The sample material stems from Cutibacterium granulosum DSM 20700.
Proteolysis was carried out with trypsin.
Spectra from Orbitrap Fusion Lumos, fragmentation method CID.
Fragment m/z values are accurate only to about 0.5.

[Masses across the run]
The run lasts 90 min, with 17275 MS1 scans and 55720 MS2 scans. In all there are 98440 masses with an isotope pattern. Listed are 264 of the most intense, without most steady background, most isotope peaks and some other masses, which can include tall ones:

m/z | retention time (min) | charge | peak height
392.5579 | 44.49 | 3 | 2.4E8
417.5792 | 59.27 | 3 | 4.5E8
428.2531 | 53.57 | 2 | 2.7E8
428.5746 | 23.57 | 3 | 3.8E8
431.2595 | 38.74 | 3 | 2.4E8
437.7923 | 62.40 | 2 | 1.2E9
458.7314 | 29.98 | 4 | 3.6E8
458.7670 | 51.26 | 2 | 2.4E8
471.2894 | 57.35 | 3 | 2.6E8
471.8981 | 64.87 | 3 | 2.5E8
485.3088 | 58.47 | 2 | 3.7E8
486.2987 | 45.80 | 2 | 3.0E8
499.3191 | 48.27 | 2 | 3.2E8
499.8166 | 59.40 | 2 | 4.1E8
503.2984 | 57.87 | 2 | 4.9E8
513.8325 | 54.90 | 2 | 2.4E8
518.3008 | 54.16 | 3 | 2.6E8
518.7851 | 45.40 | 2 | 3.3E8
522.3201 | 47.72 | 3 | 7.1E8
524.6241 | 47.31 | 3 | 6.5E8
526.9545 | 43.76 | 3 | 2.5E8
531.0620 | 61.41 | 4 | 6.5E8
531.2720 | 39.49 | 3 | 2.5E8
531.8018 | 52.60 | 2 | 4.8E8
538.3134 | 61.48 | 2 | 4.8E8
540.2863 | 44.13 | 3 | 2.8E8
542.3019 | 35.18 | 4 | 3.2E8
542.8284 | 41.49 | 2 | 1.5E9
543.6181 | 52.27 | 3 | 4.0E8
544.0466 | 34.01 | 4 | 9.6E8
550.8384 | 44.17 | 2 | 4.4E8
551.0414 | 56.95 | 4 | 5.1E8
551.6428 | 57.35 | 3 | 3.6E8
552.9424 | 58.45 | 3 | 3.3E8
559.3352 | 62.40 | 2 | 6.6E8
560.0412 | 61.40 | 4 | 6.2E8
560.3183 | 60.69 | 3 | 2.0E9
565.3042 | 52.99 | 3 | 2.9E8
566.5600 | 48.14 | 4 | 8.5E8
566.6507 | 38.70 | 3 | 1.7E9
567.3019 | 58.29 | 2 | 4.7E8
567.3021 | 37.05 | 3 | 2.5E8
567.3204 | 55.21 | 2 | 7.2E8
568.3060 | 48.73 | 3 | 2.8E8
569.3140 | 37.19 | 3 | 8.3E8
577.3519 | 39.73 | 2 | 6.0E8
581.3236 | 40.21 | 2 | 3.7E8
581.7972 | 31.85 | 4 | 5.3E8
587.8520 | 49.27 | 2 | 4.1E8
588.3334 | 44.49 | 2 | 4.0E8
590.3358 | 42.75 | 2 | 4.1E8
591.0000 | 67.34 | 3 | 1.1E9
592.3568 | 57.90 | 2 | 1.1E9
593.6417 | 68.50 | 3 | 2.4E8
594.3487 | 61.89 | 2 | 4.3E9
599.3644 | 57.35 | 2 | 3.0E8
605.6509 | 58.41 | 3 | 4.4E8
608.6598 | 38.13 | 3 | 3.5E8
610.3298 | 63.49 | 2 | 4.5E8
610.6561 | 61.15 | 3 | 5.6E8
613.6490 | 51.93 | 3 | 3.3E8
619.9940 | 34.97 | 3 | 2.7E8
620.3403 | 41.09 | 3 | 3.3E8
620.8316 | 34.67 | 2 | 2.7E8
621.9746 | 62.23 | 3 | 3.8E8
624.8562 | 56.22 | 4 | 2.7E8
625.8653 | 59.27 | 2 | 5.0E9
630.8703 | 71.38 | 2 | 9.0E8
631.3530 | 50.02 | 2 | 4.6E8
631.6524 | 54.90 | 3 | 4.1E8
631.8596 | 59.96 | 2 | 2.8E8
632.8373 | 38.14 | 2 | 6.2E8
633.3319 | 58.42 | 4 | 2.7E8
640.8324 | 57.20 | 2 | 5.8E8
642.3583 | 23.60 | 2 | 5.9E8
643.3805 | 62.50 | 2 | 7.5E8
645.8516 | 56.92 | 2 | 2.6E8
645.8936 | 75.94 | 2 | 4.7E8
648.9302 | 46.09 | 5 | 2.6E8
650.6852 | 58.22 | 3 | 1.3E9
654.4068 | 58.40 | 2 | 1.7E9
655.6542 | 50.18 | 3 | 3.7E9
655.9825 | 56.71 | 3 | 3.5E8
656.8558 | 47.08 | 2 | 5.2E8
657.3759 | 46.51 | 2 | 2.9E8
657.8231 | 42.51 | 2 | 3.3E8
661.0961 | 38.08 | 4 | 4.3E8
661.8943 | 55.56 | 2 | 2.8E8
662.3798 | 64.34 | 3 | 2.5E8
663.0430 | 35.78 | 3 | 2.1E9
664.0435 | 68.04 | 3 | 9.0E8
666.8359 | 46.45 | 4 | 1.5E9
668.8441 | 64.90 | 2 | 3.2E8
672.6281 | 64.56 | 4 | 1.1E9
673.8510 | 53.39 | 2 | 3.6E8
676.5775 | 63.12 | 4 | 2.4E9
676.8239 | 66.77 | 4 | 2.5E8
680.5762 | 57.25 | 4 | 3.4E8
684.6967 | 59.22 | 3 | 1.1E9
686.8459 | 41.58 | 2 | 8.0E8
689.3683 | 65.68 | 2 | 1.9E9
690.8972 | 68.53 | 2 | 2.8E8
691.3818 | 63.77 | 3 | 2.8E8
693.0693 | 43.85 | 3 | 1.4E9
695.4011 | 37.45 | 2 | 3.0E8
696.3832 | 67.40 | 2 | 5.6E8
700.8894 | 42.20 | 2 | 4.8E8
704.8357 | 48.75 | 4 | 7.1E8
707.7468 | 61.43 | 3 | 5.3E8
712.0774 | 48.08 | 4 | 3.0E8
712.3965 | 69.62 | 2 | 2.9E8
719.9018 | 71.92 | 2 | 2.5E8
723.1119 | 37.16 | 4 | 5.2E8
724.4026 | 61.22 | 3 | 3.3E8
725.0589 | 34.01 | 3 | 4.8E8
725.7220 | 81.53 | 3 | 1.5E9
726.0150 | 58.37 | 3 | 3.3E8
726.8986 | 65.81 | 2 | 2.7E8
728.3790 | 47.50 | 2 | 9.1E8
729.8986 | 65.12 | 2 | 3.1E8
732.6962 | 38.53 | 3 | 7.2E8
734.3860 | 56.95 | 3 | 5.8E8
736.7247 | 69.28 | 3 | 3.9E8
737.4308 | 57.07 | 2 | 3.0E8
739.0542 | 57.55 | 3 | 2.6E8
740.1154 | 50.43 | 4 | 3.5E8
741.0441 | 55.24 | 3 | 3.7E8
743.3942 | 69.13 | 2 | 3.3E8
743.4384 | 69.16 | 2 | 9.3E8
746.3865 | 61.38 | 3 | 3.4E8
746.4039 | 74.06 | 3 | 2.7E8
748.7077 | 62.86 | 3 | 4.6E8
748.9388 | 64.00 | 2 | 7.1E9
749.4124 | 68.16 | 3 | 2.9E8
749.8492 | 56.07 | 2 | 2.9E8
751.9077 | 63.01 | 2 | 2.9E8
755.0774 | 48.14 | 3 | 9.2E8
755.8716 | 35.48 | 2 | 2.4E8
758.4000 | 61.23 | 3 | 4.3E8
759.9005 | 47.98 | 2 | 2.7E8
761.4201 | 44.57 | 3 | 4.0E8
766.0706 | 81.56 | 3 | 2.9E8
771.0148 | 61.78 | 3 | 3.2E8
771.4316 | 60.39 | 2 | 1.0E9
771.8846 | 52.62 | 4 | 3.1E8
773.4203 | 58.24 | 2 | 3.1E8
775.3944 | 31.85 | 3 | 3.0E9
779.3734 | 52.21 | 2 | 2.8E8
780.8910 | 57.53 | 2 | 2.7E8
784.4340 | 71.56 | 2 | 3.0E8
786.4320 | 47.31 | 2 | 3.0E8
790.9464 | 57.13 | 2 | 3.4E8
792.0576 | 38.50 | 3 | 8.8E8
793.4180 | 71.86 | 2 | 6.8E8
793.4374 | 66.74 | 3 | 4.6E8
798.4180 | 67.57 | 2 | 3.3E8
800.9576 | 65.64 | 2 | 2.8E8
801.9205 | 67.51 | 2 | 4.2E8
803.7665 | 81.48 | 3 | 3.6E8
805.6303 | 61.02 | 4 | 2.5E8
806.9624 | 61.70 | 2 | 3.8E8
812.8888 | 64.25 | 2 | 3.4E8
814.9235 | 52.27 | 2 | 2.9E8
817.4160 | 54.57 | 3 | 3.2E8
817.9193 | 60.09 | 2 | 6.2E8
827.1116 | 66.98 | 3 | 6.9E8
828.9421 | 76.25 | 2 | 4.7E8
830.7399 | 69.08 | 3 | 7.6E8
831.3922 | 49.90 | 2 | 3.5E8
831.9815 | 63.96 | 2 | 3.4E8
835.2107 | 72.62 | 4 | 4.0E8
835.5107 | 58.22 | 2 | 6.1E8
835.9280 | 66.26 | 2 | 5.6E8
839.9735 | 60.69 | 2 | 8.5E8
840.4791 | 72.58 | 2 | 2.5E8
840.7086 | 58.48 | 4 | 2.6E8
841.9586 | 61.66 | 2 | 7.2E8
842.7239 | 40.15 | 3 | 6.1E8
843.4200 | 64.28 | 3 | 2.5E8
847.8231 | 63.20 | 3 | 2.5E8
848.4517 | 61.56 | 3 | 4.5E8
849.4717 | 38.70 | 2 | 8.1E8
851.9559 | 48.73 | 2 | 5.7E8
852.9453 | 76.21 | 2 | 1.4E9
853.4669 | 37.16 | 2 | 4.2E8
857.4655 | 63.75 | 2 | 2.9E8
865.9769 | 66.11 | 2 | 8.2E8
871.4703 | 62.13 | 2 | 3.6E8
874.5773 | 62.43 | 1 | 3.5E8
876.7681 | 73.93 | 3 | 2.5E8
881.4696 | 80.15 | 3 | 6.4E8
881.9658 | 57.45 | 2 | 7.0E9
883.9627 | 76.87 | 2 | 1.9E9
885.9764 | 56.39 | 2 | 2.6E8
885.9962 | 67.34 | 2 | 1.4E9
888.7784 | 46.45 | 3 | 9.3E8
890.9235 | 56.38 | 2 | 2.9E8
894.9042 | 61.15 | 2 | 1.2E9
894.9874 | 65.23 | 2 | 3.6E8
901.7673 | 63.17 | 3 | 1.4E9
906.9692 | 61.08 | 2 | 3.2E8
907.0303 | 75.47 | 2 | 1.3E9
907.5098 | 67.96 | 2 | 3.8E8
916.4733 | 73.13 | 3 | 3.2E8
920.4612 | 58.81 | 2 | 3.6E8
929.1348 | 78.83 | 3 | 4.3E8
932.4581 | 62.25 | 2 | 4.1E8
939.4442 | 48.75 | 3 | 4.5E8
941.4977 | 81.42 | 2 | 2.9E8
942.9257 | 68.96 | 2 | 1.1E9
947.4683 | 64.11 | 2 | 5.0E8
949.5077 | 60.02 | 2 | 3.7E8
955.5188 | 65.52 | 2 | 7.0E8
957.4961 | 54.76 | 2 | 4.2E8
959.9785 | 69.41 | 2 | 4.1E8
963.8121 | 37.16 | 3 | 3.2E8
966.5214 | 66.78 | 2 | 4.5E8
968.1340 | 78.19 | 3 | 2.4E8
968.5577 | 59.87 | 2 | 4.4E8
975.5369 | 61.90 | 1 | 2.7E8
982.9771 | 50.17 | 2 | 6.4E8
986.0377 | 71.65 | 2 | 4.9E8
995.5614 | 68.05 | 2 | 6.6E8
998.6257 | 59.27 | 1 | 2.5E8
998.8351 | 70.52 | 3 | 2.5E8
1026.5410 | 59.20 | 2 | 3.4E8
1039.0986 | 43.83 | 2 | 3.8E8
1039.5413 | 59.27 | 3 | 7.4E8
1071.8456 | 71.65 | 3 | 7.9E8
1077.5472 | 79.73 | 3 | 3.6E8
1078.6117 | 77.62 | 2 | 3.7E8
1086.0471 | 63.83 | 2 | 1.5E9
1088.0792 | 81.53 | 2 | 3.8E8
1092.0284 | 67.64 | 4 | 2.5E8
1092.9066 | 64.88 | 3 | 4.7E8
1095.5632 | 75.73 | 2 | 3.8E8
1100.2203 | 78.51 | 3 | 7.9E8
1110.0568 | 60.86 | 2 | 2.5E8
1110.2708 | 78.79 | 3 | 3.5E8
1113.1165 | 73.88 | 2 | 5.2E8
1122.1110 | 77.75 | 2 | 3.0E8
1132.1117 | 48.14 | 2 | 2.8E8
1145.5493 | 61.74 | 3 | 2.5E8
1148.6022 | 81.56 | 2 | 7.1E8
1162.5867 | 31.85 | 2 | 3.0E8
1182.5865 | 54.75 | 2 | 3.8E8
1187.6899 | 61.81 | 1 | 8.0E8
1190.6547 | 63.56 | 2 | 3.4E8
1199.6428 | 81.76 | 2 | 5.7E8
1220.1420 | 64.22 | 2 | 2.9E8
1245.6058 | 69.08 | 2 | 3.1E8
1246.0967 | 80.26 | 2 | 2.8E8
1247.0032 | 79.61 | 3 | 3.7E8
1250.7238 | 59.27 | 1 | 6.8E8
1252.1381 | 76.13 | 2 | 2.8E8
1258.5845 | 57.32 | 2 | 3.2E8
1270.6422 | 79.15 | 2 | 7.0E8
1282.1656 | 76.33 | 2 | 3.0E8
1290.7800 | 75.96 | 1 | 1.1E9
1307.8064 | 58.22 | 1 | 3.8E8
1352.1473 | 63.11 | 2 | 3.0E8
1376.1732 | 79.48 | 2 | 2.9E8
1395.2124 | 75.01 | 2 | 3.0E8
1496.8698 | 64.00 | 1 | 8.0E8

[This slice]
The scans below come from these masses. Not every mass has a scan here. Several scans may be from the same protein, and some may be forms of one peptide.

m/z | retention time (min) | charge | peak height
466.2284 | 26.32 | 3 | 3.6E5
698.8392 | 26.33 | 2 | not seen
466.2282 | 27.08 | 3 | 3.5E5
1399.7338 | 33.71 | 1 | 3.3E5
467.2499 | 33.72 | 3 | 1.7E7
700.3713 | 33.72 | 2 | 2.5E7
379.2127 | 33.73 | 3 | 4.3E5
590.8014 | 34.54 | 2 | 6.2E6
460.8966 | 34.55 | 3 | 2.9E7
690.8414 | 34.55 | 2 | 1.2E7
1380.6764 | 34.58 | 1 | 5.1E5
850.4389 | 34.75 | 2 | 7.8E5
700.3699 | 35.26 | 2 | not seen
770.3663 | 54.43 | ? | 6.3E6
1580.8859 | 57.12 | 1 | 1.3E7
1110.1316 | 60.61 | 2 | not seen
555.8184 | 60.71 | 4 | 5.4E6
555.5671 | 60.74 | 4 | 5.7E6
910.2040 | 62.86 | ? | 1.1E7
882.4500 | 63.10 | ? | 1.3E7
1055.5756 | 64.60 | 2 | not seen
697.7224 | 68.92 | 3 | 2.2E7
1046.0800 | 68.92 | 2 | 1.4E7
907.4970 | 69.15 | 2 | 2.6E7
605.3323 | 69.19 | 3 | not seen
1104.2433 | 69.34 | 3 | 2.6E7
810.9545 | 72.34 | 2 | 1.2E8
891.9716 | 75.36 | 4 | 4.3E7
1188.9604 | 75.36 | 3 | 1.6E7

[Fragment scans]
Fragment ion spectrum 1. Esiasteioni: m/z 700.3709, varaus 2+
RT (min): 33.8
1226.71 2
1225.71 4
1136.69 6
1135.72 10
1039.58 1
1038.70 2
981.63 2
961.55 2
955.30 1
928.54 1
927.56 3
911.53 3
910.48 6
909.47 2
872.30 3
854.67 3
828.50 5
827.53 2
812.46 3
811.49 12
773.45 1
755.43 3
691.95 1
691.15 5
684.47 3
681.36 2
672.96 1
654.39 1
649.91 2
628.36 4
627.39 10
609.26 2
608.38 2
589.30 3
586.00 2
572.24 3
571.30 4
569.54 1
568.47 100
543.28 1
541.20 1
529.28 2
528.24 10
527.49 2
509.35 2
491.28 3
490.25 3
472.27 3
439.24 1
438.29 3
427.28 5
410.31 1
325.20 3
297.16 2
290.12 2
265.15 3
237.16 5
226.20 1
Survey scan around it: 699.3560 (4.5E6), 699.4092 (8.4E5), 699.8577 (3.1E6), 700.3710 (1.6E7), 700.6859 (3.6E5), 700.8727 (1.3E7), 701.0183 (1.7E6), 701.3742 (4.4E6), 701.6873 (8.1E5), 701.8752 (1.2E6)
Peak annotations:
mz,ion
427.28,y3
528.24,y4
627.39,y5
811.49,y7
910.48,y8
981.63,y9
1038.70,y10
1135.72,y11
568.47,y11^2+
649.91,y12^2+
265.15,b2
490.25,b5
589.30,b6
773.45,b8
1225.71,b12
681.36,y6-NH3
472.27,b5-H2O
571.30,b6-H2O
684.47,b7-H2O
755.43,b8-H2O
237.16,a2
529.28,y4 13C
628.36,y5 13C
812.46,y7 13C
911.53,y8 13C
1039.58,y10 13C
1136.69,y11 13C
1226.71,b12 13C
Rank 1: TYPGAVLAVTHDR [firm, 99%]

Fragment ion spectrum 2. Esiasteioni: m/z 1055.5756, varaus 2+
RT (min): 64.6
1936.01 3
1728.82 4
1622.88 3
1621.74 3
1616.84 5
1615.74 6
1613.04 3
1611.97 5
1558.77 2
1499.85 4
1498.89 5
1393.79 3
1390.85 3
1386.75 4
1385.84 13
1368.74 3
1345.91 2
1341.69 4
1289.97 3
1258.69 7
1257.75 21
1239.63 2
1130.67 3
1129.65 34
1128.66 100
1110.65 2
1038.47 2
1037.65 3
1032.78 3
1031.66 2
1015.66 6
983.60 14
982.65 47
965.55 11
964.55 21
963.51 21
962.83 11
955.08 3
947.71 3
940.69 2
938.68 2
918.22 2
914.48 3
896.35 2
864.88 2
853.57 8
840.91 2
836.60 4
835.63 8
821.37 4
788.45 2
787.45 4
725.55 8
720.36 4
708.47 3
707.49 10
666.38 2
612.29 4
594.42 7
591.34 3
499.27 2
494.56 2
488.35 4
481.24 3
Peak annotations:
mz,ion
591.34,y5
720.36,y6
821.37,y7
1031.66,y9
1128.66,y10
1257.75,y11
1385.84,y12
1498.89,y13
1611.97,y14
499.27,b6
725.55,b8
853.57,b9
982.65,b10
1289.97,b13
1390.85,b14
1936.01,b19
1110.65,y10-H2O
1239.63,y11-H2O
1368.74,y12-NH3
594.42,b7-H2O
707.49,b8-H2O
835.63,b9-H2O
708.47,b8-H2O 13C
983.60,b10 13C
1129.65,y10 13C
1258.69,y11 13C
1386.75,y12 13C
1499.85,y13 13C
1613.04,y14 13C
Rank 1: GATVGILLQEPPLTEDTTVR [firm, 99%]

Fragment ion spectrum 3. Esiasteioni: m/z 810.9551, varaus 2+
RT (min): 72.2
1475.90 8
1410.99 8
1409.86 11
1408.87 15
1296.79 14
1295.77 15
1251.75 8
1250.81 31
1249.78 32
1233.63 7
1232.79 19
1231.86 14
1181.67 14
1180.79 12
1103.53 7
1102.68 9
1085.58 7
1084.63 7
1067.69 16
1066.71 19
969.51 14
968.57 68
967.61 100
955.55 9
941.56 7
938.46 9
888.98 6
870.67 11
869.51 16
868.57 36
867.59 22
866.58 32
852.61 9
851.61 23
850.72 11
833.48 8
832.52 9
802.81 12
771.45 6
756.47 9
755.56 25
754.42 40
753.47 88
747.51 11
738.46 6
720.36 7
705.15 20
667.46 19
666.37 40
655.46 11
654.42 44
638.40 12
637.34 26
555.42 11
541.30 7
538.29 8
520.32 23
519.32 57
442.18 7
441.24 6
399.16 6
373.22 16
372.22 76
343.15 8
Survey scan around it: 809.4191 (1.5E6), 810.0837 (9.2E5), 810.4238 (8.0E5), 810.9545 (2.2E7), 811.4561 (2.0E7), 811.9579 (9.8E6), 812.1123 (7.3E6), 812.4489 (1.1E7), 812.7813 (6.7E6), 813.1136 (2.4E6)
Peak annotations:
mz,ion
372.22,y4
519.32,y5
666.37,y6
753.47,y7
866.58,y8
967.61,y9
1066.71,y10
1180.79,y11
1295.77,y12
1408.87,y13
705.15,y13^2+
441.24,b4
555.42,b5
654.42,b6
868.57,b8
955.55,b9
1102.68,b10
1249.78,b11
538.29,b5-NH3
637.34,b6-NH3
738.46,b7-NH3
851.61,b8-NH3
1084.63,b10-H2O
1232.79,b11-NH3
373.22,y4 13C
520.32,y5 13C
638.40,b6-NH3 13C
655.46,b6 13C
667.46,y6 13C
754.42,y7 13C
852.61,b8-NH3 13C
867.59,y8 13C
869.51,b8 13C
968.57,y9 13C
1067.69,y10 13C
1103.53,b10 13C
1233.63,b11-NH3 13C
1250.81,b11 13C
1296.79,y12 13C
1409.86,y13 13C
Rank 1: VILDNVTLSFFPGAK [firm, 99%]

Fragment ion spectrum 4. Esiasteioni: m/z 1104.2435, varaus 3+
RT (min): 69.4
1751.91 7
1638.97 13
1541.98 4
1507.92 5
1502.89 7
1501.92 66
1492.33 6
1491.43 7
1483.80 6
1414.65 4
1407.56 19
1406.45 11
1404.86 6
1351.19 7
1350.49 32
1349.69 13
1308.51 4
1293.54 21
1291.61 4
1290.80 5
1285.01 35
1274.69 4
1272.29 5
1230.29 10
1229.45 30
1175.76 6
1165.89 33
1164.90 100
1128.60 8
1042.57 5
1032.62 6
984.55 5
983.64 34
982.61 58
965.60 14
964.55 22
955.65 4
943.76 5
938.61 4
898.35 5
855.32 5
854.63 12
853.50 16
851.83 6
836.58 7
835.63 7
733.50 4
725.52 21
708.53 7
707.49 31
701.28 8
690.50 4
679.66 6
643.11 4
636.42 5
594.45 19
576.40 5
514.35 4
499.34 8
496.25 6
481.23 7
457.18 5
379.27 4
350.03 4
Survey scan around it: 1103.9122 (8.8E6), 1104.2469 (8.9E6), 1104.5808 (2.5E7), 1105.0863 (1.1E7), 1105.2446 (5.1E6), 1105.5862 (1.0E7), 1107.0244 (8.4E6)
Peak annotations:
mz,ion
1164.90,y21^2+
1229.45,y22^2+
1293.54,y23^2+
1349.69,y24^2+
1406.45,y25^2+
1491.43,y27^2+
499.34,b6
725.52,b8
853.50,b9
982.61,b10
481.23,b6-H2O
594.45,b7-H2O
707.49,b8-H2O
835.63,b9-H2O
964.55,b10-H2O
1501.92,b15-H2O
708.53,b8-H2O 13C
983.64,b10 13C
Rank 1: GATVGILLQEPPLTEDTTVRENVEEAVSDVK selected as M+1 [tentative, 55%]

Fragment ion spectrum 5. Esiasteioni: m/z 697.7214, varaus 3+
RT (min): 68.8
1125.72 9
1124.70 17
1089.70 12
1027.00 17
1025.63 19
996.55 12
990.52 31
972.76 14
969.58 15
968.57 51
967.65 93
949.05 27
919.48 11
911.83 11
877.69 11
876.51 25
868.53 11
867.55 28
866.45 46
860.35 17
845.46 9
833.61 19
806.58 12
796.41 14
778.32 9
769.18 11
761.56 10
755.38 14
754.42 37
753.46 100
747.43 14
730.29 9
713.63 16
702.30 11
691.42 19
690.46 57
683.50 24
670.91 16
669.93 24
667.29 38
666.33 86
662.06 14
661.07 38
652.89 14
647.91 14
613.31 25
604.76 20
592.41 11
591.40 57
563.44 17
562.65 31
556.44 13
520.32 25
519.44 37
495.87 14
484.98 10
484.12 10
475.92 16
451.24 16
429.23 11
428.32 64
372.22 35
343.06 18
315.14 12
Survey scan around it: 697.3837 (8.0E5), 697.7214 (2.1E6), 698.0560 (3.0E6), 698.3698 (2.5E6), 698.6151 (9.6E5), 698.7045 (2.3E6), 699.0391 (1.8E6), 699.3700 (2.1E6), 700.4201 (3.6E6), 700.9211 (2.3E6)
Relative to scan 3, the neutral mass is about 470.25 Da heavier. Recurring here: scan 3's y4, y5, y6, y7, y8 and y9. Shifted by that mass: that scan's b5 to 1025.63 (b10 here), b6 to 1124.70 (b11 here).
Peak annotations:
mz,ion
372.22,y4
519.44,y5
666.33,y6
753.46,y7
866.45,y8
967.65,y9
761.56,y14^2+
683.50,b7
796.41,b8
1025.63,b10
1124.70,b11
562.65,b11^2+
613.31,b12^2+
669.93,b13^2+
713.63,b14^2+
661.07,b13-H2O^2+
667.29,y6 13C
754.42,y7 13C
867.55,y8 13C
968.57,y9 13C
1125.72,b11 13C
Rank 1: AVGDKVILDNVTLSFFPGAK [firm, 99%]

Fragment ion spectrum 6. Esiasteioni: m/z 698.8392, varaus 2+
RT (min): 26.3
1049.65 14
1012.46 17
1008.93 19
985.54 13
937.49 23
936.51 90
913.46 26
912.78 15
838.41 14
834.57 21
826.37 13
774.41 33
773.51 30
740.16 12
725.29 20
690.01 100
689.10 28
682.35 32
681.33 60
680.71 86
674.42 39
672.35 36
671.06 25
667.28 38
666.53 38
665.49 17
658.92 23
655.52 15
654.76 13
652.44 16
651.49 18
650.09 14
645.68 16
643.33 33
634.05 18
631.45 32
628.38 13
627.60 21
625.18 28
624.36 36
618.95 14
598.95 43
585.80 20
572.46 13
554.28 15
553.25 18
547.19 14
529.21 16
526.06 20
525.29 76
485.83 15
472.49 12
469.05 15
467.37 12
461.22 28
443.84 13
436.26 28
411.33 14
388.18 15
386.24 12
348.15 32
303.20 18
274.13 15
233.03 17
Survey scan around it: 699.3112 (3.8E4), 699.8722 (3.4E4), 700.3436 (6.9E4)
Peak annotations:
mz,ion
274.13,y2
388.18,y3
525.29,y4
672.35,y5
773.51,y6
936.51,y7
1049.65,y8
598.95,y9^2+
348.15,b3
461.22,b4
624.36,b5
725.29,b6
690.01,precursor-H2O^2+
937.49,y7 13C
Rank 1: AEFIYTM(+15.99)HNVR [firm, 99%]

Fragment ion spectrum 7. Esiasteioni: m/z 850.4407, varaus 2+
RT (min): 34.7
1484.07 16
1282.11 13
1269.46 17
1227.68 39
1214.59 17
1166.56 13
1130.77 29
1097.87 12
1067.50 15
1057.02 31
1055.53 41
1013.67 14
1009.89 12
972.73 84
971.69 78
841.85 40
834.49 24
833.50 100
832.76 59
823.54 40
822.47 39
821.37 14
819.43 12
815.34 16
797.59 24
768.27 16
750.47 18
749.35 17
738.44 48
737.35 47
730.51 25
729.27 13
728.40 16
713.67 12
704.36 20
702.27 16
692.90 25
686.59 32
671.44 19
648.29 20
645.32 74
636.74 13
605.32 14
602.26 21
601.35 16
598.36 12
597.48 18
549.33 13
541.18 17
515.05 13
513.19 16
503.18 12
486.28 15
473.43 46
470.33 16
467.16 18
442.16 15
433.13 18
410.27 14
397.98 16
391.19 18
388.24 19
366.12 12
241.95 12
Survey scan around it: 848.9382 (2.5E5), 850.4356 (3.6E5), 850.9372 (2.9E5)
Peak annotations:
mz,ion
473.43,y5
645.32,y7
971.69,y10
1214.59,y12
692.90,y14^2+
728.40,y15^2+
486.28,b5
601.35,b6
1055.53,b10
1227.68,b12
841.85,precursor-H2O^2+
Rank 1: LMAGLDKPNN(+0.98)GDAALAK [fair, 70%]

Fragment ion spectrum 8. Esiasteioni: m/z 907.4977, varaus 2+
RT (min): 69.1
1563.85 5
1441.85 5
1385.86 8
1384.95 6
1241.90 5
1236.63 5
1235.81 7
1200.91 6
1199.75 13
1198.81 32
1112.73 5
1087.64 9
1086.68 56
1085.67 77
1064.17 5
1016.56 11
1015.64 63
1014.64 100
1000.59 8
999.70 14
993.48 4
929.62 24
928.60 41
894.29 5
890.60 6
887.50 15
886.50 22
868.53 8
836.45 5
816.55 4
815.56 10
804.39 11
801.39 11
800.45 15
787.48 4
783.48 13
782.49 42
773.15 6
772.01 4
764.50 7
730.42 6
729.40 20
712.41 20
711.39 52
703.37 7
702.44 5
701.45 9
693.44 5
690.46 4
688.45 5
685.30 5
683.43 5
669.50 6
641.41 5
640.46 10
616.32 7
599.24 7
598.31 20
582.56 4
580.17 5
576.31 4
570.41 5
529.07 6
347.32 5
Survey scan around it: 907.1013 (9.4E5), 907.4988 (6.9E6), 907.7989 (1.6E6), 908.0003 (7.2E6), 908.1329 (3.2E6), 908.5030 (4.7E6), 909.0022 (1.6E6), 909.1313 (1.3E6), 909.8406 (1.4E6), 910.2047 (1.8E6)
Peak annotations:
mz,ion
347.32,y3
703.37,y6
804.39,y7
1014.64,y9
1085.67,y10
1198.81,y11
1441.85,y13
772.01,y14^2+
616.32,b6
729.40,b7
800.45,b8
570.41,y5-H2O
787.48,y7-NH3
598.31,b6-H2O
711.39,b7-H2O
782.49,b8-H2O
701.45,a7
599.24,b6-H2O 13C
712.41,b7-H2O 13C
730.42,b7 13C
783.48,b8-H2O 13C
1015.64,y9 13C
1086.68,y10 13C
1199.75,y11 13C
Rank 1: ATVTGWIAPITDQLTAR [firm, 99%]

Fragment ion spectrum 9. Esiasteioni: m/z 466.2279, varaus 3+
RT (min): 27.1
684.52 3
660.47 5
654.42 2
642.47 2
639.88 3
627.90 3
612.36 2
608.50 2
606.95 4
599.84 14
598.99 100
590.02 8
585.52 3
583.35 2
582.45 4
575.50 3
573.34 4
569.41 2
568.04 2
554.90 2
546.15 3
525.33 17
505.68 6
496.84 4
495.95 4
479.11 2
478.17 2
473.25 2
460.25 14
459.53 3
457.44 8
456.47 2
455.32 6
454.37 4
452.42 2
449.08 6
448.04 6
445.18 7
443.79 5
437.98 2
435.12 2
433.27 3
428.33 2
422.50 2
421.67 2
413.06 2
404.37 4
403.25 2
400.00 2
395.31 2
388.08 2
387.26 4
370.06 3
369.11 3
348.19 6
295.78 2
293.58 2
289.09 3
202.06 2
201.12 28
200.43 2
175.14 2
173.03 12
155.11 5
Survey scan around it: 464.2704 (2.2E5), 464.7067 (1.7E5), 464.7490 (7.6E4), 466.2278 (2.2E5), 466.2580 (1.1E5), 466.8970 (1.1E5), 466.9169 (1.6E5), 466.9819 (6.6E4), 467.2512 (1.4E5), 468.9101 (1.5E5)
Same neutral mass as scan 6, in a different charge state. The peaks in common include that scan's b3, y4 and y9^2+.
Peak annotations:
mz,ion
175.14,y1
525.33,y4
598.99,y9^2+
201.12,b2
348.19,b3
590.02,y9-H2O^2+
173.03,a2
Rank 1: AEFIYTM(+15.99)HNVR [firm, 99%]

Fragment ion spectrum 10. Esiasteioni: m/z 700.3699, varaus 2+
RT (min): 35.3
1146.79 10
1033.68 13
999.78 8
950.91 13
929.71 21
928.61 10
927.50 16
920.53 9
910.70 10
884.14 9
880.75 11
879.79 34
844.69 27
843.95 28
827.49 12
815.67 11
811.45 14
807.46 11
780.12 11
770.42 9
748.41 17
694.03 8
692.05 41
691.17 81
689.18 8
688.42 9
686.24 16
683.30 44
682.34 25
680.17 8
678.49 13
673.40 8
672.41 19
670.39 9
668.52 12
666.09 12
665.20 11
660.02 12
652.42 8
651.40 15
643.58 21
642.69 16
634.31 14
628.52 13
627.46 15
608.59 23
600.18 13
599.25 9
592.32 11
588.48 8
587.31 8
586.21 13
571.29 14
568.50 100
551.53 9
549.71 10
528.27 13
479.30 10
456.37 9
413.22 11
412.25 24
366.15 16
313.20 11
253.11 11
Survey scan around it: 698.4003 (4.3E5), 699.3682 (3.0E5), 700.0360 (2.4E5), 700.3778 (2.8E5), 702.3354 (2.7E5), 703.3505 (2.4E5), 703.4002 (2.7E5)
The same precursor as scan 1. Shared peaks include that scan's y4, y5, y7, y8 and y11^2+.
Peak annotations:
mz,ion
528.27,y4
627.46,y5
811.45,y7
910.70,y8
568.50,y11^2+
571.29,b6-H2O
691.17,precursor-H2O^2+
Rank 1: TYPGAVLAVTHDR [good, 90%]

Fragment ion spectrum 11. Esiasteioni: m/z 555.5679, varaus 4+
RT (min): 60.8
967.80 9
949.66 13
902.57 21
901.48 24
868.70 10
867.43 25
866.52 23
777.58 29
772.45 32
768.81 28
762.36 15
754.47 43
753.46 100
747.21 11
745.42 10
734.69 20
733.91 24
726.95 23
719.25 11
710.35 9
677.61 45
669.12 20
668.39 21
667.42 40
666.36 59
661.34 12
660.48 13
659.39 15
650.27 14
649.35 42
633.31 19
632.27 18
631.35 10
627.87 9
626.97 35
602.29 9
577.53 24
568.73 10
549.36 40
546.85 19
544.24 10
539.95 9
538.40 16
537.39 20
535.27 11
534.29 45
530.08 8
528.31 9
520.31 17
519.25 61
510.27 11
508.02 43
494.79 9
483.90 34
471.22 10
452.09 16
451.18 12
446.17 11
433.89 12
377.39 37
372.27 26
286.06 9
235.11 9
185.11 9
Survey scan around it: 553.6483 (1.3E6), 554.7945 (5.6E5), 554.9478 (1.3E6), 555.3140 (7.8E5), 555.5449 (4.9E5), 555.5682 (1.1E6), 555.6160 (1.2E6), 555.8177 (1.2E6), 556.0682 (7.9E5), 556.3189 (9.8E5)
Relative to scan 5, this peptide measures about 128.10 Da heavier. Recurring here: that scan's y4, y5, y6, y7 and y8. Shifted by that mass, divided by the ion's charge: scan 5's b11^2+ to 626.97 (b12^2+ here), b12^2+ to 677.61 (b13^2+ here), b13^2+ to 733.91 (b14^2+ here), b14^2+ to 777.58 (b15^2+ here).
Peak annotations:
mz,ion
372.27,y4
519.25,y5
666.36,y6
753.46,y7
377.39,y7^2+
866.52,y8
433.89,y8^2+
534.29,y10^2+
471.22,b5
577.53,b11^2+
626.97,b12^2+
677.61,b13^2+
733.91,b14^2+
777.58,b15^2+
649.35,b18^3+ or y6-NH3
754.47,y7 13C
Rank 1: KAVGDKVILDNVTLSFFPGAK [firm, 99%]

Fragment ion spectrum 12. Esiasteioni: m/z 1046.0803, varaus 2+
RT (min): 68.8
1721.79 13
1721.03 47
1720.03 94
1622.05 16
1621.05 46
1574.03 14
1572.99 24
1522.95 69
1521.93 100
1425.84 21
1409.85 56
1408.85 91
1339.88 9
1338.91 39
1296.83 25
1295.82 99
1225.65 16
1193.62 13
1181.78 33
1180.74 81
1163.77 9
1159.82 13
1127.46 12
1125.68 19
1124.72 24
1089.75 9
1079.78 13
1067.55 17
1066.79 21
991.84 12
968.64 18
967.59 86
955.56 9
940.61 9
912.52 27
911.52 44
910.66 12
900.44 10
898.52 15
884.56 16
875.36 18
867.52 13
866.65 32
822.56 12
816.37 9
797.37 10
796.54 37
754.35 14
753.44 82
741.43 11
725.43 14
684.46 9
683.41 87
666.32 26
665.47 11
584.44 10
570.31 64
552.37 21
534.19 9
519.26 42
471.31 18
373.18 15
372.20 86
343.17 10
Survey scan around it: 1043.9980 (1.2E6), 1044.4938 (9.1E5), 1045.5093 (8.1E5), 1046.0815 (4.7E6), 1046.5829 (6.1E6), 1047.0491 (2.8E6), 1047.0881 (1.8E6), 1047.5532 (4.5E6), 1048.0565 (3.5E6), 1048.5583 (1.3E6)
Same neutral mass as scan 5, at another charge and at about the same time. Recurring here: that scan's b8, b11, y4, y5, y6, y7, y8 and y9.
Peak annotations:
mz,ion
372.20,y4
519.26,y5
666.32,y6
753.44,y7
866.65,y8
967.59,y9
1066.79,y10
534.19,y10^2+
1180.74,y11
1295.82,y12
1408.85,y13
1521.93,y14
1621.05,y15
875.36,y16^2+
343.17,b4
471.31,b5
570.31,b6
683.41,b7
796.54,b8
911.52,b9
1124.72,b11
1225.65,b12
1338.91,b13
1425.84,b14
1572.99,b15
1720.03,b16
1163.77,y11-NH3
552.37,b6-H2O
665.47,b7-H2O
373.18,y4 13C
684.46,b7 13C
754.35,y7 13C
797.37,b8 13C
867.52,y8 13C
912.52,b9 13C
968.64,y9 13C
1125.68,b11 13C
1181.78,y11 13C
1296.83,y12 13C
1339.88,b13 13C
1409.85,y13 13C
1522.95,y14 13C
1574.03,b15 13C
1622.05,y15 13C
1721.03,b16 13C
Rank 1: AVGDKVILDNVTLSFFPGAK [firm, 99%]

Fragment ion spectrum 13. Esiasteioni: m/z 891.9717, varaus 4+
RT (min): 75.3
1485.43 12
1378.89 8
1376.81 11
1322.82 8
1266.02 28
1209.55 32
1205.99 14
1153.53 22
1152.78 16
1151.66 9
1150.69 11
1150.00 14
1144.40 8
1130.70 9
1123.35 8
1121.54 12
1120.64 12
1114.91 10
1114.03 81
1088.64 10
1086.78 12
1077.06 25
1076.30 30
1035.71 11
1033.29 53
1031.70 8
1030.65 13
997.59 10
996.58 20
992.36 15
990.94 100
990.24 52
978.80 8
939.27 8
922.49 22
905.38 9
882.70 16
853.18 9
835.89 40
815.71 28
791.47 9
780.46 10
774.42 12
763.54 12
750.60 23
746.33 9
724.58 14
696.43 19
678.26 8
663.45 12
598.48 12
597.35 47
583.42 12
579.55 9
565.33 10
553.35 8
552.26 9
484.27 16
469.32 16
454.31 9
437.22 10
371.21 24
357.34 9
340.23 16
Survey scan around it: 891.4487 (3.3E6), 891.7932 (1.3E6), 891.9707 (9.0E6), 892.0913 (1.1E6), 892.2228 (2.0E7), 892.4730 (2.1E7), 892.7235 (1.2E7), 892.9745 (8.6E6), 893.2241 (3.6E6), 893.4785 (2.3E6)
Peak annotations:
mz,ion
454.31,y4
583.42,y5
696.43,y6
996.58,y8
1030.65,y18^2+
1152.78,y20^2+
1209.55,y21^2+
1378.89,y24^2+
990.24,y26^3+
1033.29,y27^3+
1076.30,y28^3+
1114.03,y29^3+
340.23,b3
469.32,b4
597.35,b5
1035.71,b9
1376.81,b12
437.22,y4-NH3
565.33,y5-H2O
791.47,b7-H2O
1130.70,b10-H2O
922.49,b8 or y16-H2O^2+
598.48,b5 13C
997.59,y8 13C
Rank 1: LLLEQPDLLLLDEPTNHLDAESVNWLEGHLK [firm, 99%]

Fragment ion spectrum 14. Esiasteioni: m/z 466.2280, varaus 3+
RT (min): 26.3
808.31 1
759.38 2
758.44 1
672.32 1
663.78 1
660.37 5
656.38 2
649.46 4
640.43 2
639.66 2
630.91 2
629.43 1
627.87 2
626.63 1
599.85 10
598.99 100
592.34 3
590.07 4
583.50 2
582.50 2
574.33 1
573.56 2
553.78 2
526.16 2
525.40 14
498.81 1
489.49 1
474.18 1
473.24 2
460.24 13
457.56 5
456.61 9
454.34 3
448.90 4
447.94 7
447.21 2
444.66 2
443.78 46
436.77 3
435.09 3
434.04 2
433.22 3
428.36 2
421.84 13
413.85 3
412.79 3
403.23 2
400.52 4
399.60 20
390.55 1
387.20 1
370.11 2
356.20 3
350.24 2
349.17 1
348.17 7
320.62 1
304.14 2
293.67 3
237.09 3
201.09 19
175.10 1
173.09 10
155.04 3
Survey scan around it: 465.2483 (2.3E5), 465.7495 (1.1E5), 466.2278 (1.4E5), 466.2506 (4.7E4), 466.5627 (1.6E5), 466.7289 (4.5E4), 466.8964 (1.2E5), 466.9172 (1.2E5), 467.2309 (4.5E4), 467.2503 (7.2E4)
Same precursor as scan 9. The peaks in common include that scan's b2, b3 and y9^2+.
Peak annotations:
mz,ion
598.99,y9^2+
399.60,y9^3+
201.09,b2
348.17,b3
173.09,a2
525.40,y4 or y8^2+
Rank 1: AEFIYTM(+15.99)HNVR [firm, 98%]

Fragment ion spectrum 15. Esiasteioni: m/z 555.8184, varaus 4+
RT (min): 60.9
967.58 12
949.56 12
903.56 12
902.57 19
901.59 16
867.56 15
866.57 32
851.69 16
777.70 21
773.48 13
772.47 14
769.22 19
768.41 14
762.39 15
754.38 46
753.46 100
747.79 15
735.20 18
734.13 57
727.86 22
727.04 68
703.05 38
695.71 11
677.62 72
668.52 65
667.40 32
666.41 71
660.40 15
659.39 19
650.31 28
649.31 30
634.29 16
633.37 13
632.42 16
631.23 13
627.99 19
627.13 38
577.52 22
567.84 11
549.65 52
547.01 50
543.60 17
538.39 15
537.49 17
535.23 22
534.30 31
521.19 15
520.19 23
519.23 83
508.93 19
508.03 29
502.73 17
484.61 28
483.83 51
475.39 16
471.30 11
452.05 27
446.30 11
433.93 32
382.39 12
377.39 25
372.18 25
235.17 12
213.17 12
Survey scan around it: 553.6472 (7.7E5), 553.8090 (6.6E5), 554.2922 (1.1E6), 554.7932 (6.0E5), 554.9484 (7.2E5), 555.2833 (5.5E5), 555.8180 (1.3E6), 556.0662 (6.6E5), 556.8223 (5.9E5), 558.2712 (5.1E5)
Peak annotations:
mz,ion
372.18,y4
519.23,y5
666.41,y6
753.46,y7
377.39,y7^2+
866.57,y8
433.93,y8^2+
967.58,y9
534.30,y10^2+
471.30,b5
577.52,b11^2+
627.13,b12^2+
677.62,b13^2+
734.13,b14^2+
777.70,b15^2+
949.56,y9-H2O
520.19,y5 13C
667.40,y6 13C
754.38,y7 13C
867.56,y8 13C
Rank 1: KAVGDKVILDNVTLSFFPGAK selected as M+1 [firm, 98%]

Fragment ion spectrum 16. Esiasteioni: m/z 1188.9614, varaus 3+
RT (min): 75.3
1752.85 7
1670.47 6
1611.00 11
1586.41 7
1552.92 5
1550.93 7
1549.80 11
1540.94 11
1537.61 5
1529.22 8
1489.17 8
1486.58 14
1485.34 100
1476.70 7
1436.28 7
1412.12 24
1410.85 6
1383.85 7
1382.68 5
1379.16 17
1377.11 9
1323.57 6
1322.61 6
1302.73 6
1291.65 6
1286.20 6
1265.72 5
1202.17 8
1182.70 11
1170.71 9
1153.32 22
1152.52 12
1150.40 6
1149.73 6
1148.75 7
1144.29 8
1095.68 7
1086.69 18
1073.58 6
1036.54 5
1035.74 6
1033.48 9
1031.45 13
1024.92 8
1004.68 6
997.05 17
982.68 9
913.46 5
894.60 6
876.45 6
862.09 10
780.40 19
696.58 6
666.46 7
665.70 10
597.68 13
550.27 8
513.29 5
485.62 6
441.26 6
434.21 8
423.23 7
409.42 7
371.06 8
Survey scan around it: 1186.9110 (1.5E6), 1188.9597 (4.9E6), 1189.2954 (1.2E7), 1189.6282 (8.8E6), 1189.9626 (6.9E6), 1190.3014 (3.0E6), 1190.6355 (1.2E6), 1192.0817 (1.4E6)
Same neutral mass as scan 13, at another charge and at about the same time. The peaks in common include scan 13's b5, b9, b12, y6, y20^2+ and y24^2+.
Peak annotations:
mz,ion
696.58,y6
1182.70,y10
1611.00,y14
1152.52,y20^2+
1265.72,y22^2+
1322.61,y23^2+
1379.16,y24^2+
1436.28,y25^2+
597.68,b5
1035.74,b9
1148.75,b10
1377.11,b12
1149.73,b10 13C
Rank 1: LLLEQPDLLLLDEPTNHLDAESVNWLEGHLK [good, 90%]

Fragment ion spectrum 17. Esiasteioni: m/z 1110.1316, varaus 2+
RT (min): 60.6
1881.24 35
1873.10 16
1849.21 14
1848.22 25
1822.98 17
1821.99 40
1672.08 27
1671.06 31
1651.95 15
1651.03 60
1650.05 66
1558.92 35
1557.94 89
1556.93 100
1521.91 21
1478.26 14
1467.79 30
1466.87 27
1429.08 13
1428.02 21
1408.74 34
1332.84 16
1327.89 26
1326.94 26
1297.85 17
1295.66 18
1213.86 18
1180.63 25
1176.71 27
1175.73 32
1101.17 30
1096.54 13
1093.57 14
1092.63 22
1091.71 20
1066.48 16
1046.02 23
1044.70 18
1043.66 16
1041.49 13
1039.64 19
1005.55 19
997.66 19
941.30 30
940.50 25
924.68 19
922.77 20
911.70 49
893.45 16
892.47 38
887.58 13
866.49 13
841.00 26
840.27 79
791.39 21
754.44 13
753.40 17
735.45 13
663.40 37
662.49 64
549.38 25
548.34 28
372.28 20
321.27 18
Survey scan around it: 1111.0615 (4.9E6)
Same neutral mass as scan 11, at another charge and at about the same time. The peaks in common include that scan's y4, y7 and y8.
Peak annotations:
mz,ion
372.28,y4
753.40,y7
866.49,y8
1066.48,y10
1180.63,y11
1295.66,y12
1408.74,y13
1521.91,y14
1046.02,y20^2+
924.68,b9
1039.64,b10
1466.87,b14
1848.22,b17
735.45,y7-H2O
1101.17,precursor-H2O^2+
1467.79,b14 13C
1849.21,b17 13C
Rank 1: KAVGDKVILDNVTLSFFPGAK [good, 90%]; or KPLPLLPQGVGLITGADSDAQK selected as M+1 [speculative, 5%]
Different peptides fit this precursor.

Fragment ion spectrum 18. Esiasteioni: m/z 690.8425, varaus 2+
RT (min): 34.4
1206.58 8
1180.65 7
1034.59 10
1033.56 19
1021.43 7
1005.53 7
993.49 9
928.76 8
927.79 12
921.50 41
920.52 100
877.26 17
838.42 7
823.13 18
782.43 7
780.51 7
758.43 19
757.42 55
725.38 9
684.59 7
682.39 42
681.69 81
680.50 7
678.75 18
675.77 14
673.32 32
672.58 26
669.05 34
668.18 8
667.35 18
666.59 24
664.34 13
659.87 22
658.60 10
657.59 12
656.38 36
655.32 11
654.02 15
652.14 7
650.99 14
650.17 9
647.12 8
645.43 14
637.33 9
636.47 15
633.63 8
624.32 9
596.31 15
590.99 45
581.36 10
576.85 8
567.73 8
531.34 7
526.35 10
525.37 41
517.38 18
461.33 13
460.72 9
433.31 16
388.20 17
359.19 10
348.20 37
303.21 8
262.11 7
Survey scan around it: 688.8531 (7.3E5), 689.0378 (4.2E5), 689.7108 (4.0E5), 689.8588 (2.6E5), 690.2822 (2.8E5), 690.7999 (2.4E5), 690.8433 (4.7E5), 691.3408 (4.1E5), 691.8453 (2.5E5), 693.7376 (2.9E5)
Relative to scan 9, the neutral mass is about 15.99 Da lighter. Recurring here: that scan's b3 and y4. Moved by the same mass, divided by the ion's charge: that scan's y9^2+ to 590.99.
Peak annotations:
mz,ion
388.20,y3
525.37,y4
656.38,y5
757.42,y6
920.52,y7
460.72,y7^2+
1033.56,y8
517.38,y8^2+
1180.65,y9
590.99,y9^2+
655.32,y10^2+
348.20,b3
461.33,b4
624.32,b5
725.38,b6
993.49,b8
1206.58,b10
838.42,b7-H2O
433.31,a4
596.31,a5
681.69,precursor-H2O^2+
526.35,y4 13C
758.43,y6 13C
921.50,y7 13C
1034.59,y8 13C
Rank 1: AEFIYTMHNVR [firm, 99%]

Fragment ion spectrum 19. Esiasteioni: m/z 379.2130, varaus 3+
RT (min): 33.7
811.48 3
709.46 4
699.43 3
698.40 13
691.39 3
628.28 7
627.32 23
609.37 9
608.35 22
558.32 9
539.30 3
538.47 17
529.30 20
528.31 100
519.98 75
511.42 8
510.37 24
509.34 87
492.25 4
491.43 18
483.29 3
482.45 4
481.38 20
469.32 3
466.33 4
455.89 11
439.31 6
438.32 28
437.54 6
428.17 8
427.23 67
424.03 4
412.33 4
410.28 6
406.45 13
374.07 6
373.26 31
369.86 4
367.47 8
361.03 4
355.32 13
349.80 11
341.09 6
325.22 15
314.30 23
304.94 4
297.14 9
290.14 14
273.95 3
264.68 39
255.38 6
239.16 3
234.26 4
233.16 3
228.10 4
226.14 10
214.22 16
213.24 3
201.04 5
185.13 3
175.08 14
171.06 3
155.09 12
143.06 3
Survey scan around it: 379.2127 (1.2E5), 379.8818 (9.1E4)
Against scan 10, the neutral mass is about 264.11 Da lighter. The peaks in common include scan 10's y4, y5 and y7.
Peak annotations:
mz,ion
175.08,y1
290.14,y2
427.23,y3
214.22,y3^2+
528.31,y4
264.68,y4^2+
627.32,y5
314.30,y5^2+
698.40,y6
349.80,y6^2+
811.48,y7
406.45,y7^2+
455.89,y8^2+
491.43,y9^2+
519.98,y10^2+
155.09,b2
226.14,b3
325.22,b4
438.32,b5
509.34,b6
608.35,b7
709.46,b8
355.32,b8^2+
481.38,b10^2+
691.39,b8-H2O
373.26,precursor-H2O^3+
428.17,y3 13C
439.31,b5 13C
510.37,b6 13C
529.30,y4 13C
609.37,b7 13C
628.28,y5 13C
699.43,y6 13C
Rank 1: PGAVLAVTHDR [firm, 99%]

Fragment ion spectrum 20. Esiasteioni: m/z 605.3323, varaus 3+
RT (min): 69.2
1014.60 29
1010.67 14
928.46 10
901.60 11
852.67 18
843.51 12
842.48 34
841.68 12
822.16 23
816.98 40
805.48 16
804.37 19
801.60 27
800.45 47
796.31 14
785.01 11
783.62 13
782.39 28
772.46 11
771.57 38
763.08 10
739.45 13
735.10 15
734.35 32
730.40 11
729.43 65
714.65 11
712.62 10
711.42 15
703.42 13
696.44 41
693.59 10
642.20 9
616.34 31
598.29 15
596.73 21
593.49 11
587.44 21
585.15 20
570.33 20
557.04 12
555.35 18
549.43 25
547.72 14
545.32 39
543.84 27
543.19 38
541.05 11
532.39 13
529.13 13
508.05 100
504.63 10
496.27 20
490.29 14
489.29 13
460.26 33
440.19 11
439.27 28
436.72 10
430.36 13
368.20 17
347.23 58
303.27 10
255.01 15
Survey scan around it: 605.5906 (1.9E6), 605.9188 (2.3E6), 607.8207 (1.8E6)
The same neutral mass as scan 8, at another charge and at about the same time. Shared peaks include that scan's b6, b7, b8, y3, y6, y7 and y9.
Peak annotations:
mz,ion
347.23,y3
460.26,y4
703.42,y6
804.37,y7
1014.60,y9
508.05,y9^2+
543.19,y10^2+
430.36,b5
616.34,b6
729.43,b7
800.45,b8
1010.67,b10
734.35,b14^2+
785.01,b15^2+
570.33,y5-H2O
598.29,b6-H2O
711.42,b7-H2O
730.40,b7 13C
801.60,b8 13C
Rank 1: ATVTGWIAPITDQLTAR [firm, 99%]

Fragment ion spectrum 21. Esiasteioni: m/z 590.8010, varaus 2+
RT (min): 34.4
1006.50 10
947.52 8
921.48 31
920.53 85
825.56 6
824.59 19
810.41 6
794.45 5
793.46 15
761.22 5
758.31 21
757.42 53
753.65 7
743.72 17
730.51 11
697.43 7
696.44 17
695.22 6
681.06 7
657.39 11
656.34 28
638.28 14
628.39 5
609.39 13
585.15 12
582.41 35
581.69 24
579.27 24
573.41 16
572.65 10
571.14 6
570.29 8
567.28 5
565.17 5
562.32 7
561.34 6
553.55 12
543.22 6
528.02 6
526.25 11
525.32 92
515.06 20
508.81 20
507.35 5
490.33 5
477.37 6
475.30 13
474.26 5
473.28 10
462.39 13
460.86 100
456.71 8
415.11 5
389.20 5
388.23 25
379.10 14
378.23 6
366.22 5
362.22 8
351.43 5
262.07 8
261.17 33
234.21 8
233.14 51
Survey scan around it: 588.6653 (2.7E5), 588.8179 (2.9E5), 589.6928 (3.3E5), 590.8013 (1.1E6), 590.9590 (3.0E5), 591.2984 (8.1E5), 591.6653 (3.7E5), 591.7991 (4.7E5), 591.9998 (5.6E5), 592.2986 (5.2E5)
Compared with scan 18, this peptide measures about 200.08 Da lighter. The two peak together, so the shorter may have broken off the longer in the ion source. Shared peaks include that scan's y3, y4, y6, y7 and y7^2+. Shifted by that mass: that scan's b4 to 261.17 (b2 here), b8 to 793.46 (b6 here), b10 to 1006.50 (b8 here).
Peak annotations:
mz,ion
388.23,y3
525.32,y4
757.42,y6
920.53,y7
460.86,y7^2+
261.17,b2
793.46,b6
1006.50,b8
638.28,b5-H2O
233.14,a2
628.39,a5
656.34,y5 or b5
581.69,precursor-H2O^2+
389.20,y3 13C
526.25,y4 13C
758.31,y6 13C
794.45,b6 13C
921.48,y7 13C
Rank 1: FIYTMHNVR [firm, 99%]

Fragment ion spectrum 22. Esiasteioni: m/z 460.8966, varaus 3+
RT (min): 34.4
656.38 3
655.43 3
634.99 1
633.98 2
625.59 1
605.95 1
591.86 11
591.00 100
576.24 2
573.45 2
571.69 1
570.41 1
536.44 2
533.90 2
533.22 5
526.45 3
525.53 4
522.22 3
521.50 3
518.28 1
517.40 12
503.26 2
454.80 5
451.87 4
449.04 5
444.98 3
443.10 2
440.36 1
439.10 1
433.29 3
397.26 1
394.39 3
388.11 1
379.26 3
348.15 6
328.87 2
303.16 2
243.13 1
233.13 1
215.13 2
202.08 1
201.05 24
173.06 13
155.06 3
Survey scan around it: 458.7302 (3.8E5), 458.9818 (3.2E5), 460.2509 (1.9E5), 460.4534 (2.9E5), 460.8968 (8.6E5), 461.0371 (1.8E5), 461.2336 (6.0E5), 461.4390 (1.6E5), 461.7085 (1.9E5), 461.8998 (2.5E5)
The same neutral mass as scan 18, in a different charge state and at about the same time. Shared peaks include scan 18's b3, y8^2+, y9^2+ and y10^2+.
Peak annotations:
mz,ion
328.87,y5^2+
379.26,y6^2+
517.40,y8^2+
591.00,y9^2+
655.43,y10^2+
201.05,b2
348.15,b3
173.06,a2
Rank 1: AEFIYTMHNVR [firm, 99%]

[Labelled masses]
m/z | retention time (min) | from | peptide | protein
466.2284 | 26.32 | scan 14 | AEFIYTM(+15.99)HNVR | ettA
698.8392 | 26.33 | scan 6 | AEFIYTM(+15.99)HNVR | ettA
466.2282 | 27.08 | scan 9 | AEFIYTM(+15.99)HNVR | ettA
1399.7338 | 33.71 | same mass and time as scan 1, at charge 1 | TYPGAVLAVTHDR | ettA
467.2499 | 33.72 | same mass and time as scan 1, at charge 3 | TYPGAVLAVTHDR | ettA
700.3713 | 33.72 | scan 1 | TYPGAVLAVTHDR | ettA
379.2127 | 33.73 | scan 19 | PGAVLAVTHDR | ettA
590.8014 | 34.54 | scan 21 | FIYTMHNVR | ettA
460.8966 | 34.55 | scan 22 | AEFIYTMHNVR | ettA
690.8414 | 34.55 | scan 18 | AEFIYTMHNVR | ettA
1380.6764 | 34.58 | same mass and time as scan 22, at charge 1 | AEFIYTMHNVR | ettA
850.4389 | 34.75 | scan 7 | LMAGLDKPNN(+0.98)GDAALAK (uncertain) | ettA, if the peptide is right
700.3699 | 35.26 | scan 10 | TYPGAVLAVTHDR | ettA
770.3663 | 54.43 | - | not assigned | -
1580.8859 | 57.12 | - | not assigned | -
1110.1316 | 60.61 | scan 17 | KAVGDKVILDNVTLSFFPGAK | ettA
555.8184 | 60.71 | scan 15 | KAVGDKVILDNVTLSFFPGAK selected as M+1 | ettA
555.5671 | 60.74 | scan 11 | KAVGDKVILDNVTLSFFPGAK | ettA
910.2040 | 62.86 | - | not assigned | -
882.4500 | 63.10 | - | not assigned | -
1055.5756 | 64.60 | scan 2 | GATVGILLQEPPLTEDTTVR | ettA
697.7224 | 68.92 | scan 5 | AVGDKVILDNVTLSFFPGAK | ettA
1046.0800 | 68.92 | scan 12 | AVGDKVILDNVTLSFFPGAK | ettA
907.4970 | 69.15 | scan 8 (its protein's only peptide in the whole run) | ATVTGWIAPITDQLTAR | Metallo-beta-lactamase (A0A9X5LV59) (rests on one peptide)
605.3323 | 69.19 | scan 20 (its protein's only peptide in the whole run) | ATVTGWIAPITDQLTAR | Metallo-beta-lactamase (A0A9X5LV59) (rests on one peptide)
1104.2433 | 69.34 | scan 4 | GATVGILLQEPPLTEDTTVRENVEEAVSDVK selected as M+1 (uncertain) | ettA, if the peptide is right
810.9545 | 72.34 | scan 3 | VILDNVTLSFFPGAK | ettA
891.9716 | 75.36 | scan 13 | LLLEQPDLLLLDEPTNHLDAESVNWLEGHLK | ettA
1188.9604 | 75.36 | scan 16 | LLLEQPDLLLLDEPTNHLDAESVNWLEGHLK | ettA

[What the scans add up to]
- Scans 1, 2, 3, 5, 6, 9, 10, 11, 12, 13, 14, 15, 16, 17, 18, 19, 21 and 22: 9 peptides of Energy-dependent translational throttle protein EttA (ettA, U1F9B2). These scans cover residues 2-33, 67-86 and 175-218 of its 561 residues. Scans 4 and 7 may belong here too.